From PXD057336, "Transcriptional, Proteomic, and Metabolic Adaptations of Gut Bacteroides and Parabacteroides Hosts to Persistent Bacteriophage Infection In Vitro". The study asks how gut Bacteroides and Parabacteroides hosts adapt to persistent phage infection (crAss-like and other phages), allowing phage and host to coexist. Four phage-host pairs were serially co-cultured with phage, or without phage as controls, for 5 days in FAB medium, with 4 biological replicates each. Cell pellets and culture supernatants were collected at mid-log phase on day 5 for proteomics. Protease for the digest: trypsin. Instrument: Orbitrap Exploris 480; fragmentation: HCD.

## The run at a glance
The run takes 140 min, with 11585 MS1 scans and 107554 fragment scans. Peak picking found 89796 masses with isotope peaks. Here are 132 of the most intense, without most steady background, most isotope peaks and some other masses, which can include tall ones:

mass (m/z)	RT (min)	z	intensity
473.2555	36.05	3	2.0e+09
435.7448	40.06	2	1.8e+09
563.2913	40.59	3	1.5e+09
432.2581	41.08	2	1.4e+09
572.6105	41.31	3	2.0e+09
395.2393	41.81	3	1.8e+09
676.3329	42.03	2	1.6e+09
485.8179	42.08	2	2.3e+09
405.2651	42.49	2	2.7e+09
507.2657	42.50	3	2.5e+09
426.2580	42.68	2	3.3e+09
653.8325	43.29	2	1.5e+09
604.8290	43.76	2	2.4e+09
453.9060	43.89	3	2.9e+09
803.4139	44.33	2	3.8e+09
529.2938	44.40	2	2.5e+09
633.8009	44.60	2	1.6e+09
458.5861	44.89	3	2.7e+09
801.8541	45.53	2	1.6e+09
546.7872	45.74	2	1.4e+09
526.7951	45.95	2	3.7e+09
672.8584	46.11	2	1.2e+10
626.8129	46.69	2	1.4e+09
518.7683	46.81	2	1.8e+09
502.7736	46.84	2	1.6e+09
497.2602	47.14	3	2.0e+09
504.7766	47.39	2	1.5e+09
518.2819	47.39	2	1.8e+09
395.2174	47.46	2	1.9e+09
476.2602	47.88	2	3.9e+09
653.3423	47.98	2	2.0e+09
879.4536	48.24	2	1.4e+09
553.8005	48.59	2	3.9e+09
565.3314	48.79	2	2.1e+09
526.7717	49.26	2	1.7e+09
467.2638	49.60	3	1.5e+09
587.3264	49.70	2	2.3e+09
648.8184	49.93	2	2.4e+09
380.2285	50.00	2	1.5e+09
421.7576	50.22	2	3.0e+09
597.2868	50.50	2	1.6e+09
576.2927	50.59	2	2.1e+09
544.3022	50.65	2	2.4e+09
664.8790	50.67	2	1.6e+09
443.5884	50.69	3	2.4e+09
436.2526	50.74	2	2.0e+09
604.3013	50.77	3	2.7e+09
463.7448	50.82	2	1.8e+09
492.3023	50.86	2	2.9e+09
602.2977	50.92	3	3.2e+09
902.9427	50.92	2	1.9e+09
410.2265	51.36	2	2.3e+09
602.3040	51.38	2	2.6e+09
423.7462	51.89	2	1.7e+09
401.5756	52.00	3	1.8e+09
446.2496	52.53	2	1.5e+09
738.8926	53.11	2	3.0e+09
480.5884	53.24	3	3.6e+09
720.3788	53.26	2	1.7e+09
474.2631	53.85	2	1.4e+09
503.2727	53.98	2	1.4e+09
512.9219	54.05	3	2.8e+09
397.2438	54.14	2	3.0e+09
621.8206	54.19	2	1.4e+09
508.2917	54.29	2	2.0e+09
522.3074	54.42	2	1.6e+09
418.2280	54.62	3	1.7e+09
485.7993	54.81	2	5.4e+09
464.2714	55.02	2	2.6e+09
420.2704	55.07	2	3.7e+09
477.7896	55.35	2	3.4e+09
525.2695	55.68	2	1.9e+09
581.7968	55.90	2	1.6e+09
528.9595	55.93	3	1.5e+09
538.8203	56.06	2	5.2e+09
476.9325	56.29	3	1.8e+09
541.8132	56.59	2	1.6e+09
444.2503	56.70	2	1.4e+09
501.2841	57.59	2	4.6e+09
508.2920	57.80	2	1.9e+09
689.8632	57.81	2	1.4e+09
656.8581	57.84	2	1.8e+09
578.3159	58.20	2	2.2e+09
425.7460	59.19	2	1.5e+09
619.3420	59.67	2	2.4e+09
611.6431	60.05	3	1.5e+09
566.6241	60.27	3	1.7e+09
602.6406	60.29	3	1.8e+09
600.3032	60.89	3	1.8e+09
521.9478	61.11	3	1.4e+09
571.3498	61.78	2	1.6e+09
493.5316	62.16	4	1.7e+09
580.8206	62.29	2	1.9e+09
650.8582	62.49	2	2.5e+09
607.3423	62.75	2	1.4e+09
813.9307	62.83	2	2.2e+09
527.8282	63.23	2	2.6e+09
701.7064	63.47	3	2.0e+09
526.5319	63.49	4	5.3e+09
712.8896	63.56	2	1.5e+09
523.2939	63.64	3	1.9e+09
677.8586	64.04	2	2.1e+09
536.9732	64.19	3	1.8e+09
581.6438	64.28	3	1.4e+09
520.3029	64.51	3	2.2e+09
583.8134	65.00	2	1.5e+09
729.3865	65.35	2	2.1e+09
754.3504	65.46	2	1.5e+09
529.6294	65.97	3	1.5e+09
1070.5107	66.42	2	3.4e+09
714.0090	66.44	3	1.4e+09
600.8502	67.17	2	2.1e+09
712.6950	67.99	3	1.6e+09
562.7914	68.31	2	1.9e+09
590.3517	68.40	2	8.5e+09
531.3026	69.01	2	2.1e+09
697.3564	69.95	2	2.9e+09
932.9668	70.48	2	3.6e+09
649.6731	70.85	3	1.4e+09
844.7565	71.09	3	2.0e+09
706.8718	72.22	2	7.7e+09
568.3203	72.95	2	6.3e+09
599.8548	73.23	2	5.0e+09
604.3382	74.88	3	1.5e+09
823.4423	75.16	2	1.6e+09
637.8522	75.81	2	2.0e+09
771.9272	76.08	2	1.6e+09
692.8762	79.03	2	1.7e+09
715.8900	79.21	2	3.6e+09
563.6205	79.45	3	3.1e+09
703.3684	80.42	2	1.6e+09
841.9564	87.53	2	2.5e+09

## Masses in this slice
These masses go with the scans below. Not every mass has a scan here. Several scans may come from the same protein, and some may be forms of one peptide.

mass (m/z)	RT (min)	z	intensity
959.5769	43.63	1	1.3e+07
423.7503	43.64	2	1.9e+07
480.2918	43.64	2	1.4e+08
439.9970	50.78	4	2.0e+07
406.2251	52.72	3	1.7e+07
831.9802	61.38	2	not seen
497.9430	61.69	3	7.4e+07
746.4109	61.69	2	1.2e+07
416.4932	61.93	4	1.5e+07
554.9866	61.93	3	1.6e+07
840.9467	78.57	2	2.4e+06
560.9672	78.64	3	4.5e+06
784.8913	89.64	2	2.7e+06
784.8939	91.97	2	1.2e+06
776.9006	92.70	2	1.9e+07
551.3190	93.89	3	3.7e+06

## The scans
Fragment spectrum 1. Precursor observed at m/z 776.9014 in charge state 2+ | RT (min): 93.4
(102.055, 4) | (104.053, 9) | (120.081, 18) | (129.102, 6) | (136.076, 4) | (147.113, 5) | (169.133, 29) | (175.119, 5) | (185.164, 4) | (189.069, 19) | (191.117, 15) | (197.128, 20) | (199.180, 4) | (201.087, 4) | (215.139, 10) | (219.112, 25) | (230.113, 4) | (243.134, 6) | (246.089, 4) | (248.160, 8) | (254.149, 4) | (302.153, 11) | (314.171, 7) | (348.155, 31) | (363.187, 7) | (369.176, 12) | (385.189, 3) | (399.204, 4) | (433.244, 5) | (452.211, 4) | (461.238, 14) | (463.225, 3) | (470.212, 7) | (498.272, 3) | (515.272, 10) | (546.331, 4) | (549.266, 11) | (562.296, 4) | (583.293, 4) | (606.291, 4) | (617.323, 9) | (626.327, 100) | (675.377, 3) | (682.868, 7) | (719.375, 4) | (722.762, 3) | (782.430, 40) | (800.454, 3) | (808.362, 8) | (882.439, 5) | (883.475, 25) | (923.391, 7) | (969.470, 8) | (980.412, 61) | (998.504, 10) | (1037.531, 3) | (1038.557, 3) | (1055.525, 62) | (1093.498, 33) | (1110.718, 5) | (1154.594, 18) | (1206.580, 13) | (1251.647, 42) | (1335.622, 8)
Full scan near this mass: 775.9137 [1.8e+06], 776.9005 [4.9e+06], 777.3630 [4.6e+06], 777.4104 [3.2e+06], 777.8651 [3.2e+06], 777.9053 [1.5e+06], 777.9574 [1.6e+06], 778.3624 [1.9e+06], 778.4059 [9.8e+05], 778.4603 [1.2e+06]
Shortlist:
1) MGLPVGDTPGLGPWR, probability 99%
Marked peaks: {"175.12": "y1", "515.27": "y4", "782.43": "y7", "883.48": "y8", "998.50": "y9", "1055.53": "y10", "1154.59": "y11", "1251.65": "y12", "626.33": "y12^2", "682.87": "y13^2", "189.07": "b2", "302.15": "b3", "399.20": "b4", "498.27": "b5", "617.32": "y12-H2O^2", "169.13": "int(PV-CO)", "197.13": "int(PV)", "254.15": "int(PVG)", "369.18": "int(PVGD)", "104.05": "M immonium"}
Likely also present: FAELLGDC[+57.0215]VWDTK/2 at m/z 777.36, with y1 147.11, b2 219.11, y2 248.16, b3 348.16, y3 363.19, b4 461.24, y4 549.27, y6 808.36, y7 923.39, y8 980.41, y9 1093.50, y10 1206.58, y11 1335.62

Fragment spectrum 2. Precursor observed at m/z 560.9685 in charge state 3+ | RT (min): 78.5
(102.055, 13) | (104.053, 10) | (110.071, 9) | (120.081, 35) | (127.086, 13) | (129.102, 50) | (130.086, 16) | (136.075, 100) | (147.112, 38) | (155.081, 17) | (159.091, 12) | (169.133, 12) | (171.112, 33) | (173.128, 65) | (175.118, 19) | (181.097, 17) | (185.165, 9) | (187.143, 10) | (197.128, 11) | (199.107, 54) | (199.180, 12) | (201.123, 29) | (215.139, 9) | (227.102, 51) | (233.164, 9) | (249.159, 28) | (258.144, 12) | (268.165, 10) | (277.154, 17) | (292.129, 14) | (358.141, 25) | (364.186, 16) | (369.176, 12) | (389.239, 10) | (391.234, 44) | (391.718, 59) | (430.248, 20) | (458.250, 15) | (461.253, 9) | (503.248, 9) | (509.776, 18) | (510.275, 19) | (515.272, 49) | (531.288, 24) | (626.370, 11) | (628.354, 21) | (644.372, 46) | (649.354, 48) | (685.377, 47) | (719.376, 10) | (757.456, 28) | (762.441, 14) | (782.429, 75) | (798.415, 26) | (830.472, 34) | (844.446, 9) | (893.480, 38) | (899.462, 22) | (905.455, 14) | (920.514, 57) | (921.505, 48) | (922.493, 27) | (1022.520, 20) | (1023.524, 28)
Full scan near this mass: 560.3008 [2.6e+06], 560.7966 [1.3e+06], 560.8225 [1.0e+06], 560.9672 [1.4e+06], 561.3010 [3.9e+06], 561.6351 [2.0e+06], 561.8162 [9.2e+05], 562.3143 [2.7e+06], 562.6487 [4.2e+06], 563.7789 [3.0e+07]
Relative to scan 1, this peptide measures about 128.10 Da heavier. The peaks in common include that scan's y1, y4 and y7. Moved by the same mass: scan 1's b3 to 430.25 (b4 here), b5 to 626.37 (b6 here).
Shortlist:
1) KMGLPVGDTPGLGPWR, probability 99%
Marked peaks: {"175.12": "y1", "458.25": "y3", "515.27": "y4", "628.35": "y5", "685.38": "y6", "782.43": "y7", "391.72": "y7^2", "430.25": "b4", "626.37": "b6", "798.42": "b8", "899.46": "b9", "510.28": "b5-NH3", "268.17": "int(GLP)", "369.18": "int(PVGD)", "104.05": "M immonium", "159.09": "W immonium"}

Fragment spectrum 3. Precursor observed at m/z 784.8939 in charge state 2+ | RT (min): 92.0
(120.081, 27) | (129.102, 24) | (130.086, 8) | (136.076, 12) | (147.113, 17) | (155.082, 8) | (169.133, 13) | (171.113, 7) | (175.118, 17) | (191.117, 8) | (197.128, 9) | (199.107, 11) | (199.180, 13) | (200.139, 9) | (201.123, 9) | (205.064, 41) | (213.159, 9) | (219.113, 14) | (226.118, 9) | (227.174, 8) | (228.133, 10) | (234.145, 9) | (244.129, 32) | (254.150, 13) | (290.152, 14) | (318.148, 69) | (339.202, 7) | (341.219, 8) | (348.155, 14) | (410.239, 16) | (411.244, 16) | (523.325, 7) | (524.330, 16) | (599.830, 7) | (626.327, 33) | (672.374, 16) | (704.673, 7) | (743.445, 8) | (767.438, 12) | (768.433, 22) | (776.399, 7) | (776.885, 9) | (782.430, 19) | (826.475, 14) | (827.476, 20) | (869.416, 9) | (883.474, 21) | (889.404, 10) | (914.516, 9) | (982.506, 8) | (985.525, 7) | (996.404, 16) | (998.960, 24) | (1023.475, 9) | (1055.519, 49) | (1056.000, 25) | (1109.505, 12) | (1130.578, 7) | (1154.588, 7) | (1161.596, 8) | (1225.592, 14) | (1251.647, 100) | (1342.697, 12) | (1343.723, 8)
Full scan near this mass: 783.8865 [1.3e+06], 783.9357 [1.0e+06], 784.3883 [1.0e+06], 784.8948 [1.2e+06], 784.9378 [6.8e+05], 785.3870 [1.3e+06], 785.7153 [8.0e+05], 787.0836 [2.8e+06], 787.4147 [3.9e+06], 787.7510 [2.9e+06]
Against scan 1, this peptide measures about 15.99 Da heavier. The peaks in common include that scan's y1, y7, y8, y10, y11, y12 and y12^2.
Shortlist:
1) M[+15.9949]GLPVGDTPGLGPWR, probability 99%
Marked peaks: {"175.12": "y1", "782.43": "y7", "883.47": "y8", "1055.52": "y10", "1154.59": "y11", "1251.65": "y12", "626.33": "y12^2", "205.06": "b2", "318.15": "b3", "254.15": "b3-CH4SO", "290.15": "a3", "228.13": "int(GLG)"}

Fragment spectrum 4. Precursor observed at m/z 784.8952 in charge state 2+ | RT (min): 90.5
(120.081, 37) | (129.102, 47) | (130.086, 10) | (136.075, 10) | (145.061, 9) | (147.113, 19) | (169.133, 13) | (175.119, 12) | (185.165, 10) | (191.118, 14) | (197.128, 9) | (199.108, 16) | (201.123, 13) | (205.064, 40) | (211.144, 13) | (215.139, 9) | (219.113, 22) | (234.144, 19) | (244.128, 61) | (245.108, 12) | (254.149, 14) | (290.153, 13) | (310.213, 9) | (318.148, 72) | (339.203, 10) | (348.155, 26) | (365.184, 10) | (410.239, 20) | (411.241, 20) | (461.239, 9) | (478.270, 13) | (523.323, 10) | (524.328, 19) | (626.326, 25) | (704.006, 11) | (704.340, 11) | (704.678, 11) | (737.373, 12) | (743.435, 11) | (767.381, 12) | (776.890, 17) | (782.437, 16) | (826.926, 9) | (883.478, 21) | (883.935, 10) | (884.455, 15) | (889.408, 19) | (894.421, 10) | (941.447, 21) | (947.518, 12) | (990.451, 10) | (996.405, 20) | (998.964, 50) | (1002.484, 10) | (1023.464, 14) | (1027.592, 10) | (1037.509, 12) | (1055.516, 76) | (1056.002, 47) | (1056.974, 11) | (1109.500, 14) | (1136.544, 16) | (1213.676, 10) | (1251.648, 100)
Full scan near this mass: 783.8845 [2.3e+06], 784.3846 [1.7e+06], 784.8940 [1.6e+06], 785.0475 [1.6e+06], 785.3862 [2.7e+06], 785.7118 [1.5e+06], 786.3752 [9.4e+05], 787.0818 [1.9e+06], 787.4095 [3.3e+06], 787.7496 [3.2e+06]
The same precursor as scan 3. Recurring here: that scan's b2, b3, y1, y7, y8, y10, y12 and y12^2.
Shortlist:
1) M[+15.9949]GLPVGDTPGLGPWR, probability 99%
Marked peaks: {"175.12": "y1", "782.44": "y7", "883.48": "y8", "1055.52": "y10", "1251.65": "y12", "626.33": "y12^2", "205.06": "b2", "318.15": "b3", "941.45": "b10", "1037.51": "y10-H2O", "254.15": "b3-CH4SO", "290.15": "a3", "310.21": "int(LPV)"}
Likely also present: SGVIDDDVC[+57.0215]KKIEETADLMSK/3 at m/z 785.05, with b2 145.06, y1 147.11, y2 234.14, b3 244.13, y3 365.18, y4 478.27, y8 894.42, y9 1023.46, y10 1136.54

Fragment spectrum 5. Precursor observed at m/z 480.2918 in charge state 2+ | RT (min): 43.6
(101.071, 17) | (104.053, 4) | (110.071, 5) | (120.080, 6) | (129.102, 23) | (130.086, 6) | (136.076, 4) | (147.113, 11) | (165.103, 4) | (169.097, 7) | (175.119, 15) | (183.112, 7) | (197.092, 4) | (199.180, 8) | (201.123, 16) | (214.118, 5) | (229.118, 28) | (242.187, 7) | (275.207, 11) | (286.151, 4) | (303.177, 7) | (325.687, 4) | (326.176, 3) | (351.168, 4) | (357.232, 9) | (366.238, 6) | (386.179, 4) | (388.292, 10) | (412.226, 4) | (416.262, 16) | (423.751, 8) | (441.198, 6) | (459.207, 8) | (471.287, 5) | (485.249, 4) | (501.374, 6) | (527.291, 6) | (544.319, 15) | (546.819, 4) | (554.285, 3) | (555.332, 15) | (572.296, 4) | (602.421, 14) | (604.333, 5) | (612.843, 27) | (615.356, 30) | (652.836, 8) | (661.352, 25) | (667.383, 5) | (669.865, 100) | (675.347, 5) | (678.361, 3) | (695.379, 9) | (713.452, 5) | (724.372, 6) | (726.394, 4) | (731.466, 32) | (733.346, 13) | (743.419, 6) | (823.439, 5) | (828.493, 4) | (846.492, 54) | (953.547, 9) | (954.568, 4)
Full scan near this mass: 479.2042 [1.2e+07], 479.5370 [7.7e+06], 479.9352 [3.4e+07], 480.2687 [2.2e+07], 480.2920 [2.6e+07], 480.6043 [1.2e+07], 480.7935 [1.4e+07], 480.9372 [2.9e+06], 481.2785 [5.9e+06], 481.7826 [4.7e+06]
Shortlist:
1) LDETILKK, probability 99%
Marked peaks: {"147.11": "y1", "275.21": "y2", "388.29": "y3", "501.37": "y4", "602.42": "y5", "731.47": "y6", "366.24": "y6^2", "846.49": "y7", "423.75": "y7^2", "229.12": "b2", "459.21": "b4", "572.30": "b5", "129.10": "y1-H2O", "130.09": "y1-NH3", "713.45": "y6-H2O", "357.23": "y6-H2O^2", "828.49": "y7-H2O", "441.20": "b4-H2O", "554.29": "b5-H2O", "201.12": "a2", "471.29": "precursor-H2O^2"}

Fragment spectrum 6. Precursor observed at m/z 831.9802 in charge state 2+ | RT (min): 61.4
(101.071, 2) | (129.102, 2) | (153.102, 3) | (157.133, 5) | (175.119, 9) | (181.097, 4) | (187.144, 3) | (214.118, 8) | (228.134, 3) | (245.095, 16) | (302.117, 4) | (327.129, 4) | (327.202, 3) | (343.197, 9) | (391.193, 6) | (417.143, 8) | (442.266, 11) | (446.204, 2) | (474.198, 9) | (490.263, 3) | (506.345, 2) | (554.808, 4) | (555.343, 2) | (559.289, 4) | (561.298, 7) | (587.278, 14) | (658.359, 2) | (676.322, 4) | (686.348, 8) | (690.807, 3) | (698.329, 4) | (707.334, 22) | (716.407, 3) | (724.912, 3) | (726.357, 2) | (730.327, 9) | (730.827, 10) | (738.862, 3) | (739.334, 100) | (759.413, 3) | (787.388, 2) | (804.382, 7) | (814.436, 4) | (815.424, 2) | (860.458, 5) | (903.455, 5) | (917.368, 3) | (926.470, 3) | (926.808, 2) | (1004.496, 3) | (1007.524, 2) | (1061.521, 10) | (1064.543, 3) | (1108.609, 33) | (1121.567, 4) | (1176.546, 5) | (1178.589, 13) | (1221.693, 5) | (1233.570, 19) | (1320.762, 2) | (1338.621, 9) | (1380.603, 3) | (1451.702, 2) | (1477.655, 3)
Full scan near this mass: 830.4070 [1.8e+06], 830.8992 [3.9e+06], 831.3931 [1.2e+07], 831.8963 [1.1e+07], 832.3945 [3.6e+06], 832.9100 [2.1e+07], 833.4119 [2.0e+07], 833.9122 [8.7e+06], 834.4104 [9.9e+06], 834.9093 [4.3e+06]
Shortlist:
1) TIQVIPHITDEIKR, probability 90%
Marked peaks: {"175.12": "y1", "1108.61": "y9", "554.81": "y9^2", "1221.69": "y10", "1320.76": "y11", "724.91": "y12^2", "343.20": "b3", "442.27": "b4", "716.41": "y12-NH3^2", "187.14": "a2", "101.07": "Q immonium"}
Likely also present: VNLC[+57.0215]GGGFTGQSQALR/2 at m/z 832.91, with b2 214.12, b3 327.20, y7 759.41, y8 860.46, y9 1007.52, y10 1064.54, y11 1121.57, y12 1178.59, y13 1338.62, y14 1451.70

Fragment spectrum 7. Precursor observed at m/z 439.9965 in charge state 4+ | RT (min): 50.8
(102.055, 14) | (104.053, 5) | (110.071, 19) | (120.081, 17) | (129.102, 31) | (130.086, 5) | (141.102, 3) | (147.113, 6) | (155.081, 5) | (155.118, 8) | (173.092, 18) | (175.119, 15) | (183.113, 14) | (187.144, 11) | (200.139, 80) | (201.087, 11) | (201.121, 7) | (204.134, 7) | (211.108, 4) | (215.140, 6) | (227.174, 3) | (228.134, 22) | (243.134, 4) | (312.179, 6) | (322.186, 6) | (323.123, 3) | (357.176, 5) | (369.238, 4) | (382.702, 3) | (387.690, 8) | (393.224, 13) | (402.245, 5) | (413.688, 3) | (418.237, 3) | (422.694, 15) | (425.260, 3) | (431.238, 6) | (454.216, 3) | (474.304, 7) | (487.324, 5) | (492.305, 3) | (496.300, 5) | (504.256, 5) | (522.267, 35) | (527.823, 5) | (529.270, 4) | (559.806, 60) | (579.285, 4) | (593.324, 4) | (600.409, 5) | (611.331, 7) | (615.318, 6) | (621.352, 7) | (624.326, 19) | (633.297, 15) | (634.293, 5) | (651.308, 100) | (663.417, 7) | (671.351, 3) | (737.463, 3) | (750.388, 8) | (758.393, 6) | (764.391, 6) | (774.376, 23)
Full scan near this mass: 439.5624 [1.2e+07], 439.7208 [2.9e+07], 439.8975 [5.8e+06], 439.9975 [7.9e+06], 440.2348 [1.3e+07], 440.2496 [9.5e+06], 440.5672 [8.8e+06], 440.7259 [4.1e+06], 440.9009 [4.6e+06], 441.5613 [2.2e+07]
Shortlist:
1) HKAENTEPLHIALVGK, probability 90%
Marked peaks: {"147.11": "y1", "204.13": "y2", "487.32": "y5", "600.41": "y6", "737.46": "y7", "369.24": "y7^2", "474.30": "y9^2", "454.22": "b8^2", "579.29": "b10^2", "671.35": "b12^2", "129.10": "y1-H2O", "130.09": "y1-NH3", "102.06": "E immonium", "110.07": "H immonium"}
Likely also present: NLEEAFR/2 at m/z 439.72, with y1 175.12, b2 228.13, y2 322.19, b3 357.18, y3 393.22, y4 522.27, y5 651.31, y6 764.39

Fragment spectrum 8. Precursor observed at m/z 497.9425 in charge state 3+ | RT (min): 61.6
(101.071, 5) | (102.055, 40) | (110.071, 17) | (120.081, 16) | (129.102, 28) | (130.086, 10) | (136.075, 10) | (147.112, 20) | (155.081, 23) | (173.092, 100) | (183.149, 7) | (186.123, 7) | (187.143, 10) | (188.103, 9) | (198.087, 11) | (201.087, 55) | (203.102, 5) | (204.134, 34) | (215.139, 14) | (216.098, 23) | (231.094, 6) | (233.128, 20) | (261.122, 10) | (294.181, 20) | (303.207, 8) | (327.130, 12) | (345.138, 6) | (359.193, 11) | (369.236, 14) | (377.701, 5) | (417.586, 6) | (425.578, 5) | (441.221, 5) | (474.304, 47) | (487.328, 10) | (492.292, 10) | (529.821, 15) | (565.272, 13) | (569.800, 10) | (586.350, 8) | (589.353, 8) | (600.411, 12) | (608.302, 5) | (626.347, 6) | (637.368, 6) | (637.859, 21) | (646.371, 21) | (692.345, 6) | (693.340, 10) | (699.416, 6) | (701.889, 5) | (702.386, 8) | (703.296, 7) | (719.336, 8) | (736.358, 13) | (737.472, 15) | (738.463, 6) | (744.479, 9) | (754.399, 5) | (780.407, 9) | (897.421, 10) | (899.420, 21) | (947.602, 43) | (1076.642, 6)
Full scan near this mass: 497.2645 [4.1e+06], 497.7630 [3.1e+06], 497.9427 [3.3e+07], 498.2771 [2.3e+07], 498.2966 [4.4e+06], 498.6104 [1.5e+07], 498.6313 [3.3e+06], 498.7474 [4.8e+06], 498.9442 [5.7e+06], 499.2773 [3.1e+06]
Compared with scan 7, this peptide measures about 265.15 Da lighter. Shared peaks include that scan's y1, y2, y5, y6, y7, y7^2 and y9^2.
Shortlist:
1) AENTEPLHIALVGK, probability 99%
Marked peaks: {"147.11": "y1", "204.13": "y2", "487.33": "y5", "600.41": "y6", "737.47": "y7", "369.24": "y7^2", "947.60": "y9", "474.30": "y9^2", "1076.64": "y10", "589.35": "y11^2", "646.37": "y12^2", "201.09": "b2", "129.10": "y1-H2O", "130.09": "y1-NH3", "186.12": "y2-H2O", "529.82": "y10-H2O^2", "637.37": "y12-H2O^2", "637.86": "y12-NH3^2", "701.89": "y13-H2O^2", "173.09": "a2", "188.10": "int(NT-CO)", "198.09": "int(NT-H2O)", "216.10": "int(NT)", "327.13": "int(ENT-H2O)", "345.14": "int(ENT)", "102.06": "E immonium", "110.07": "H immonium", "702.39": "y13-H2O^2 13C"}

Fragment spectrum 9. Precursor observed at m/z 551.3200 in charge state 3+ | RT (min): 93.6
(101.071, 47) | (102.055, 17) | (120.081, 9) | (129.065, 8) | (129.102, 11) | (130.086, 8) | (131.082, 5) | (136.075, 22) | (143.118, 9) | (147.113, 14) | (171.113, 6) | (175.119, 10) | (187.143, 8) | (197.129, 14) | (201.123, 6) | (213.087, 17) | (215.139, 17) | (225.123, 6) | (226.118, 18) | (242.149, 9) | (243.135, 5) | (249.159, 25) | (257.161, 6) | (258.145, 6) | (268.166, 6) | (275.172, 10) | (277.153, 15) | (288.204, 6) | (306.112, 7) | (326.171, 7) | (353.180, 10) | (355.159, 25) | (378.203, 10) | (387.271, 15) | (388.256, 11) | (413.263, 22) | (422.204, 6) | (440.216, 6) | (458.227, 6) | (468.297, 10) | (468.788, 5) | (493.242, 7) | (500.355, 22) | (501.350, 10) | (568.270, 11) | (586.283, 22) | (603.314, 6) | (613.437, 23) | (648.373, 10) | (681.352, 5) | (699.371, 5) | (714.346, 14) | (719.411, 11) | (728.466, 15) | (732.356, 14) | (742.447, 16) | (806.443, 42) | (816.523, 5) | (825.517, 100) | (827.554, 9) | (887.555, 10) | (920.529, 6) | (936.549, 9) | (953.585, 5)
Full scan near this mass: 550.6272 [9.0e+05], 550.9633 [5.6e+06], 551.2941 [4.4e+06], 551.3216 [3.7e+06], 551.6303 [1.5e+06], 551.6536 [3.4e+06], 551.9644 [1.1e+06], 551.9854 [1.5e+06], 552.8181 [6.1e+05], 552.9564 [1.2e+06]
Shortlist:
1) ELQSAGIQPDILVLR, probability 99%
Marked peaks: {"175.12": "y1", "288.20": "y2", "387.27": "y3", "500.36": "y4", "613.44": "y5", "728.47": "y6", "825.52": "y7", "413.26": "y7^2", "953.59": "y8", "243.14": "b2", "458.23": "b4", "586.28": "b6", "699.37": "b7", "936.55": "y8-NH3", "468.79": "y8-NH3^2", "225.12": "b2-H2O", "353.18": "b3-H2O", "440.22": "b4-H2O", "568.27": "b6-H2O", "681.35": "b7-H2O", "102.06": "a1", "215.14": "a2", "242.15": "int(AGI)", "326.17": "int(PDI)", "101.07": "Q immonium"}
Likely also present: LYTPQEISAM[+15.9949]ILQK/3 at m/z 550.96, with y1 147.11, y2 275.17, b2 277.15, b3 378.20, y3 388.26, b5 603.31, y5 648.37, y6 719.41, b6 732.36, y7 806.44

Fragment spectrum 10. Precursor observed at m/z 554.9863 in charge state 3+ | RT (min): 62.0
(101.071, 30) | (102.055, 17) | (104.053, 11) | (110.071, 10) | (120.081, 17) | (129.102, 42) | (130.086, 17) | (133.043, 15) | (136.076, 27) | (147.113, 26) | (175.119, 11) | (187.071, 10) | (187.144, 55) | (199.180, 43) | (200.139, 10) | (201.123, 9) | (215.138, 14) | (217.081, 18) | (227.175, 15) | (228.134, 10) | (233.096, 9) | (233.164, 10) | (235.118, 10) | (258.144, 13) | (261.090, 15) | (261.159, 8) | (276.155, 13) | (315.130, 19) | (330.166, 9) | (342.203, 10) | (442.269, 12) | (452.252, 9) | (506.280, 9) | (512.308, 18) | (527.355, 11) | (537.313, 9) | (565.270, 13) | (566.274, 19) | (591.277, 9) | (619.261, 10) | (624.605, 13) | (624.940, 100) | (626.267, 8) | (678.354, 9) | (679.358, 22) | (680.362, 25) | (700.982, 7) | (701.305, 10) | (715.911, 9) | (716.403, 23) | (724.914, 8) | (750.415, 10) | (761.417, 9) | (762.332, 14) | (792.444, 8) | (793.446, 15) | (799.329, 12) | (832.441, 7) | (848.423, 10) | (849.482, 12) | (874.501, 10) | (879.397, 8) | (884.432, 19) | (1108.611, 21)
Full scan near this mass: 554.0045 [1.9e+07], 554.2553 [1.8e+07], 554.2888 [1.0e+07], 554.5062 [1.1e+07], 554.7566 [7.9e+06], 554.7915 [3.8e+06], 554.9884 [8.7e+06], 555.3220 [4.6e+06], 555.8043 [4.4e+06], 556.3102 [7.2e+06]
The same neutral mass as scan 6, in a different charge state. Shared peaks include that scan's b4, y1, y9 and y12^2.
Shortlist:
1) TIQVIPHITDEIKR, probability 99%
Marked peaks: {"175.12": "y1", "761.42": "y6", "874.50": "y7", "506.28": "y8^2", "1108.61": "y9", "724.91": "y12^2", "215.14": "b2", "442.27": "b4", "200.14": "y3-NH3^2", "715.91": "y12-H2O^2", "716.40": "y12-NH3^2", "187.14": "a2", "101.07": "Q immonium", "102.06": "E immonium", "110.07": "H immonium"}

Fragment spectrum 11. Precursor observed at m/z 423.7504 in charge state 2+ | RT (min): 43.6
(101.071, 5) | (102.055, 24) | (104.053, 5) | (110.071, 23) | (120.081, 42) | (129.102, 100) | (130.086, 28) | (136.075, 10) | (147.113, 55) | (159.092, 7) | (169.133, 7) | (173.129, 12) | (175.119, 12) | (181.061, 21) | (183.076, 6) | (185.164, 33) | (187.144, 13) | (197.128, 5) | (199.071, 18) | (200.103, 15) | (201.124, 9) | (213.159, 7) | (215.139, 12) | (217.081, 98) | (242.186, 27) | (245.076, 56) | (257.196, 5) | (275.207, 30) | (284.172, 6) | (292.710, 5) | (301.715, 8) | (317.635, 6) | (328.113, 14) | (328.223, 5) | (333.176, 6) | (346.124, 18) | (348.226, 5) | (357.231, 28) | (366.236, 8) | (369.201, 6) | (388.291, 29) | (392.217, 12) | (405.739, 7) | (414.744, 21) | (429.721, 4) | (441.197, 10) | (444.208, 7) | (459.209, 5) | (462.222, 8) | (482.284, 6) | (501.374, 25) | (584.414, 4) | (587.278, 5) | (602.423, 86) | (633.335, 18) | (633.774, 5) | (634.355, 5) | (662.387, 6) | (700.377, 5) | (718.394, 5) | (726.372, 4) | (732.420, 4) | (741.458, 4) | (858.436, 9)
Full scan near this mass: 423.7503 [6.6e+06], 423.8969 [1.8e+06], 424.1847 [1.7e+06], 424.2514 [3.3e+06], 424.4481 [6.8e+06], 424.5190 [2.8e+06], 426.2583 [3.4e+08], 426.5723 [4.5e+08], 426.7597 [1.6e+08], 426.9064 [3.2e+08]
Relative to scan 5, the neutral mass is about 113.08 Da lighter. The two peak together, so the shorter may have broken off the longer in the ion source. Shared peaks include that scan's y1, y2, y3, y4, y5 and y6^2. Shifted by that mass: that scan's b4 to 346.12 (b3 here), b5 to 459.21 (b4 here).
Shortlist:
1) DETILKK, probability 98%
Marked peaks: {"147.11": "y1", "275.21": "y2", "388.29": "y3", "501.37": "y4", "602.42": "y5", "301.72": "y5^2", "366.24": "y6^2", "245.08": "b2", "346.12": "b3", "459.21": "b4", "129.10": "y1-H2O", "130.09": "y1-NH3", "257.20": "y2-H2O", "584.41": "y5-H2O", "292.71": "y5-H2O^2", "357.23": "y6-H2O^2", "328.11": "b3-H2O", "441.20": "b4-H2O", "217.08": "a2", "414.74": "precursor-H2O^2", "187.14": "int(TI-CO)", "197.13": "int(TI-H2O)", "215.14": "int(TI)", "242.19": "int(LK)", "328.22": "int(TIL)", "102.06": "E immonium"}

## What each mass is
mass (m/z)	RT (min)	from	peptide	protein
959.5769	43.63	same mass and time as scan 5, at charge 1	LDETILKK	pyrG
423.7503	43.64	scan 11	DETILKK	pyrG
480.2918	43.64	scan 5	LDETILKK	pyrG
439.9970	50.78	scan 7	HKAENTEPLHIALVGK	pyrG
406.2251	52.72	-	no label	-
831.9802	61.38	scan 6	TIQVIPHITDEIKR	pyrG
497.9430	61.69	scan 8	AENTEPLHIALVGK	pyrG
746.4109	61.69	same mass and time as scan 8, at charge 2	AENTEPLHIALVGK	pyrG
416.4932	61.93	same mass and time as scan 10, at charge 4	TIQVIPHITDEIKR	pyrG
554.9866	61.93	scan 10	TIQVIPHITDEIKR	pyrG
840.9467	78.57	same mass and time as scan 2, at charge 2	KMGLPVGDTPGLGPWR	pyrG
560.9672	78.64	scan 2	KMGLPVGDTPGLGPWR	pyrG
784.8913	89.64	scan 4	M[+15.9949]GLPVGDTPGLGPWR	pyrG
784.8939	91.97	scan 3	M[+15.9949]GLPVGDTPGLGPWR	pyrG
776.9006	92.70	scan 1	MGLPVGDTPGLGPWR	pyrG
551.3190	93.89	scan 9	ELQSAGIQPDILVLR	pyrG

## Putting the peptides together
- Scans 1, 2, 3, 4, 5, 6, 7, 8, 9, 10 and 11: 8 peptides of CTP synthase (pyrG, A0A6N2SFB1, Bacteroides intestinalis). These scans cover residues 113-126, 199-213, 258-280 and 287-302 of its 543 residues.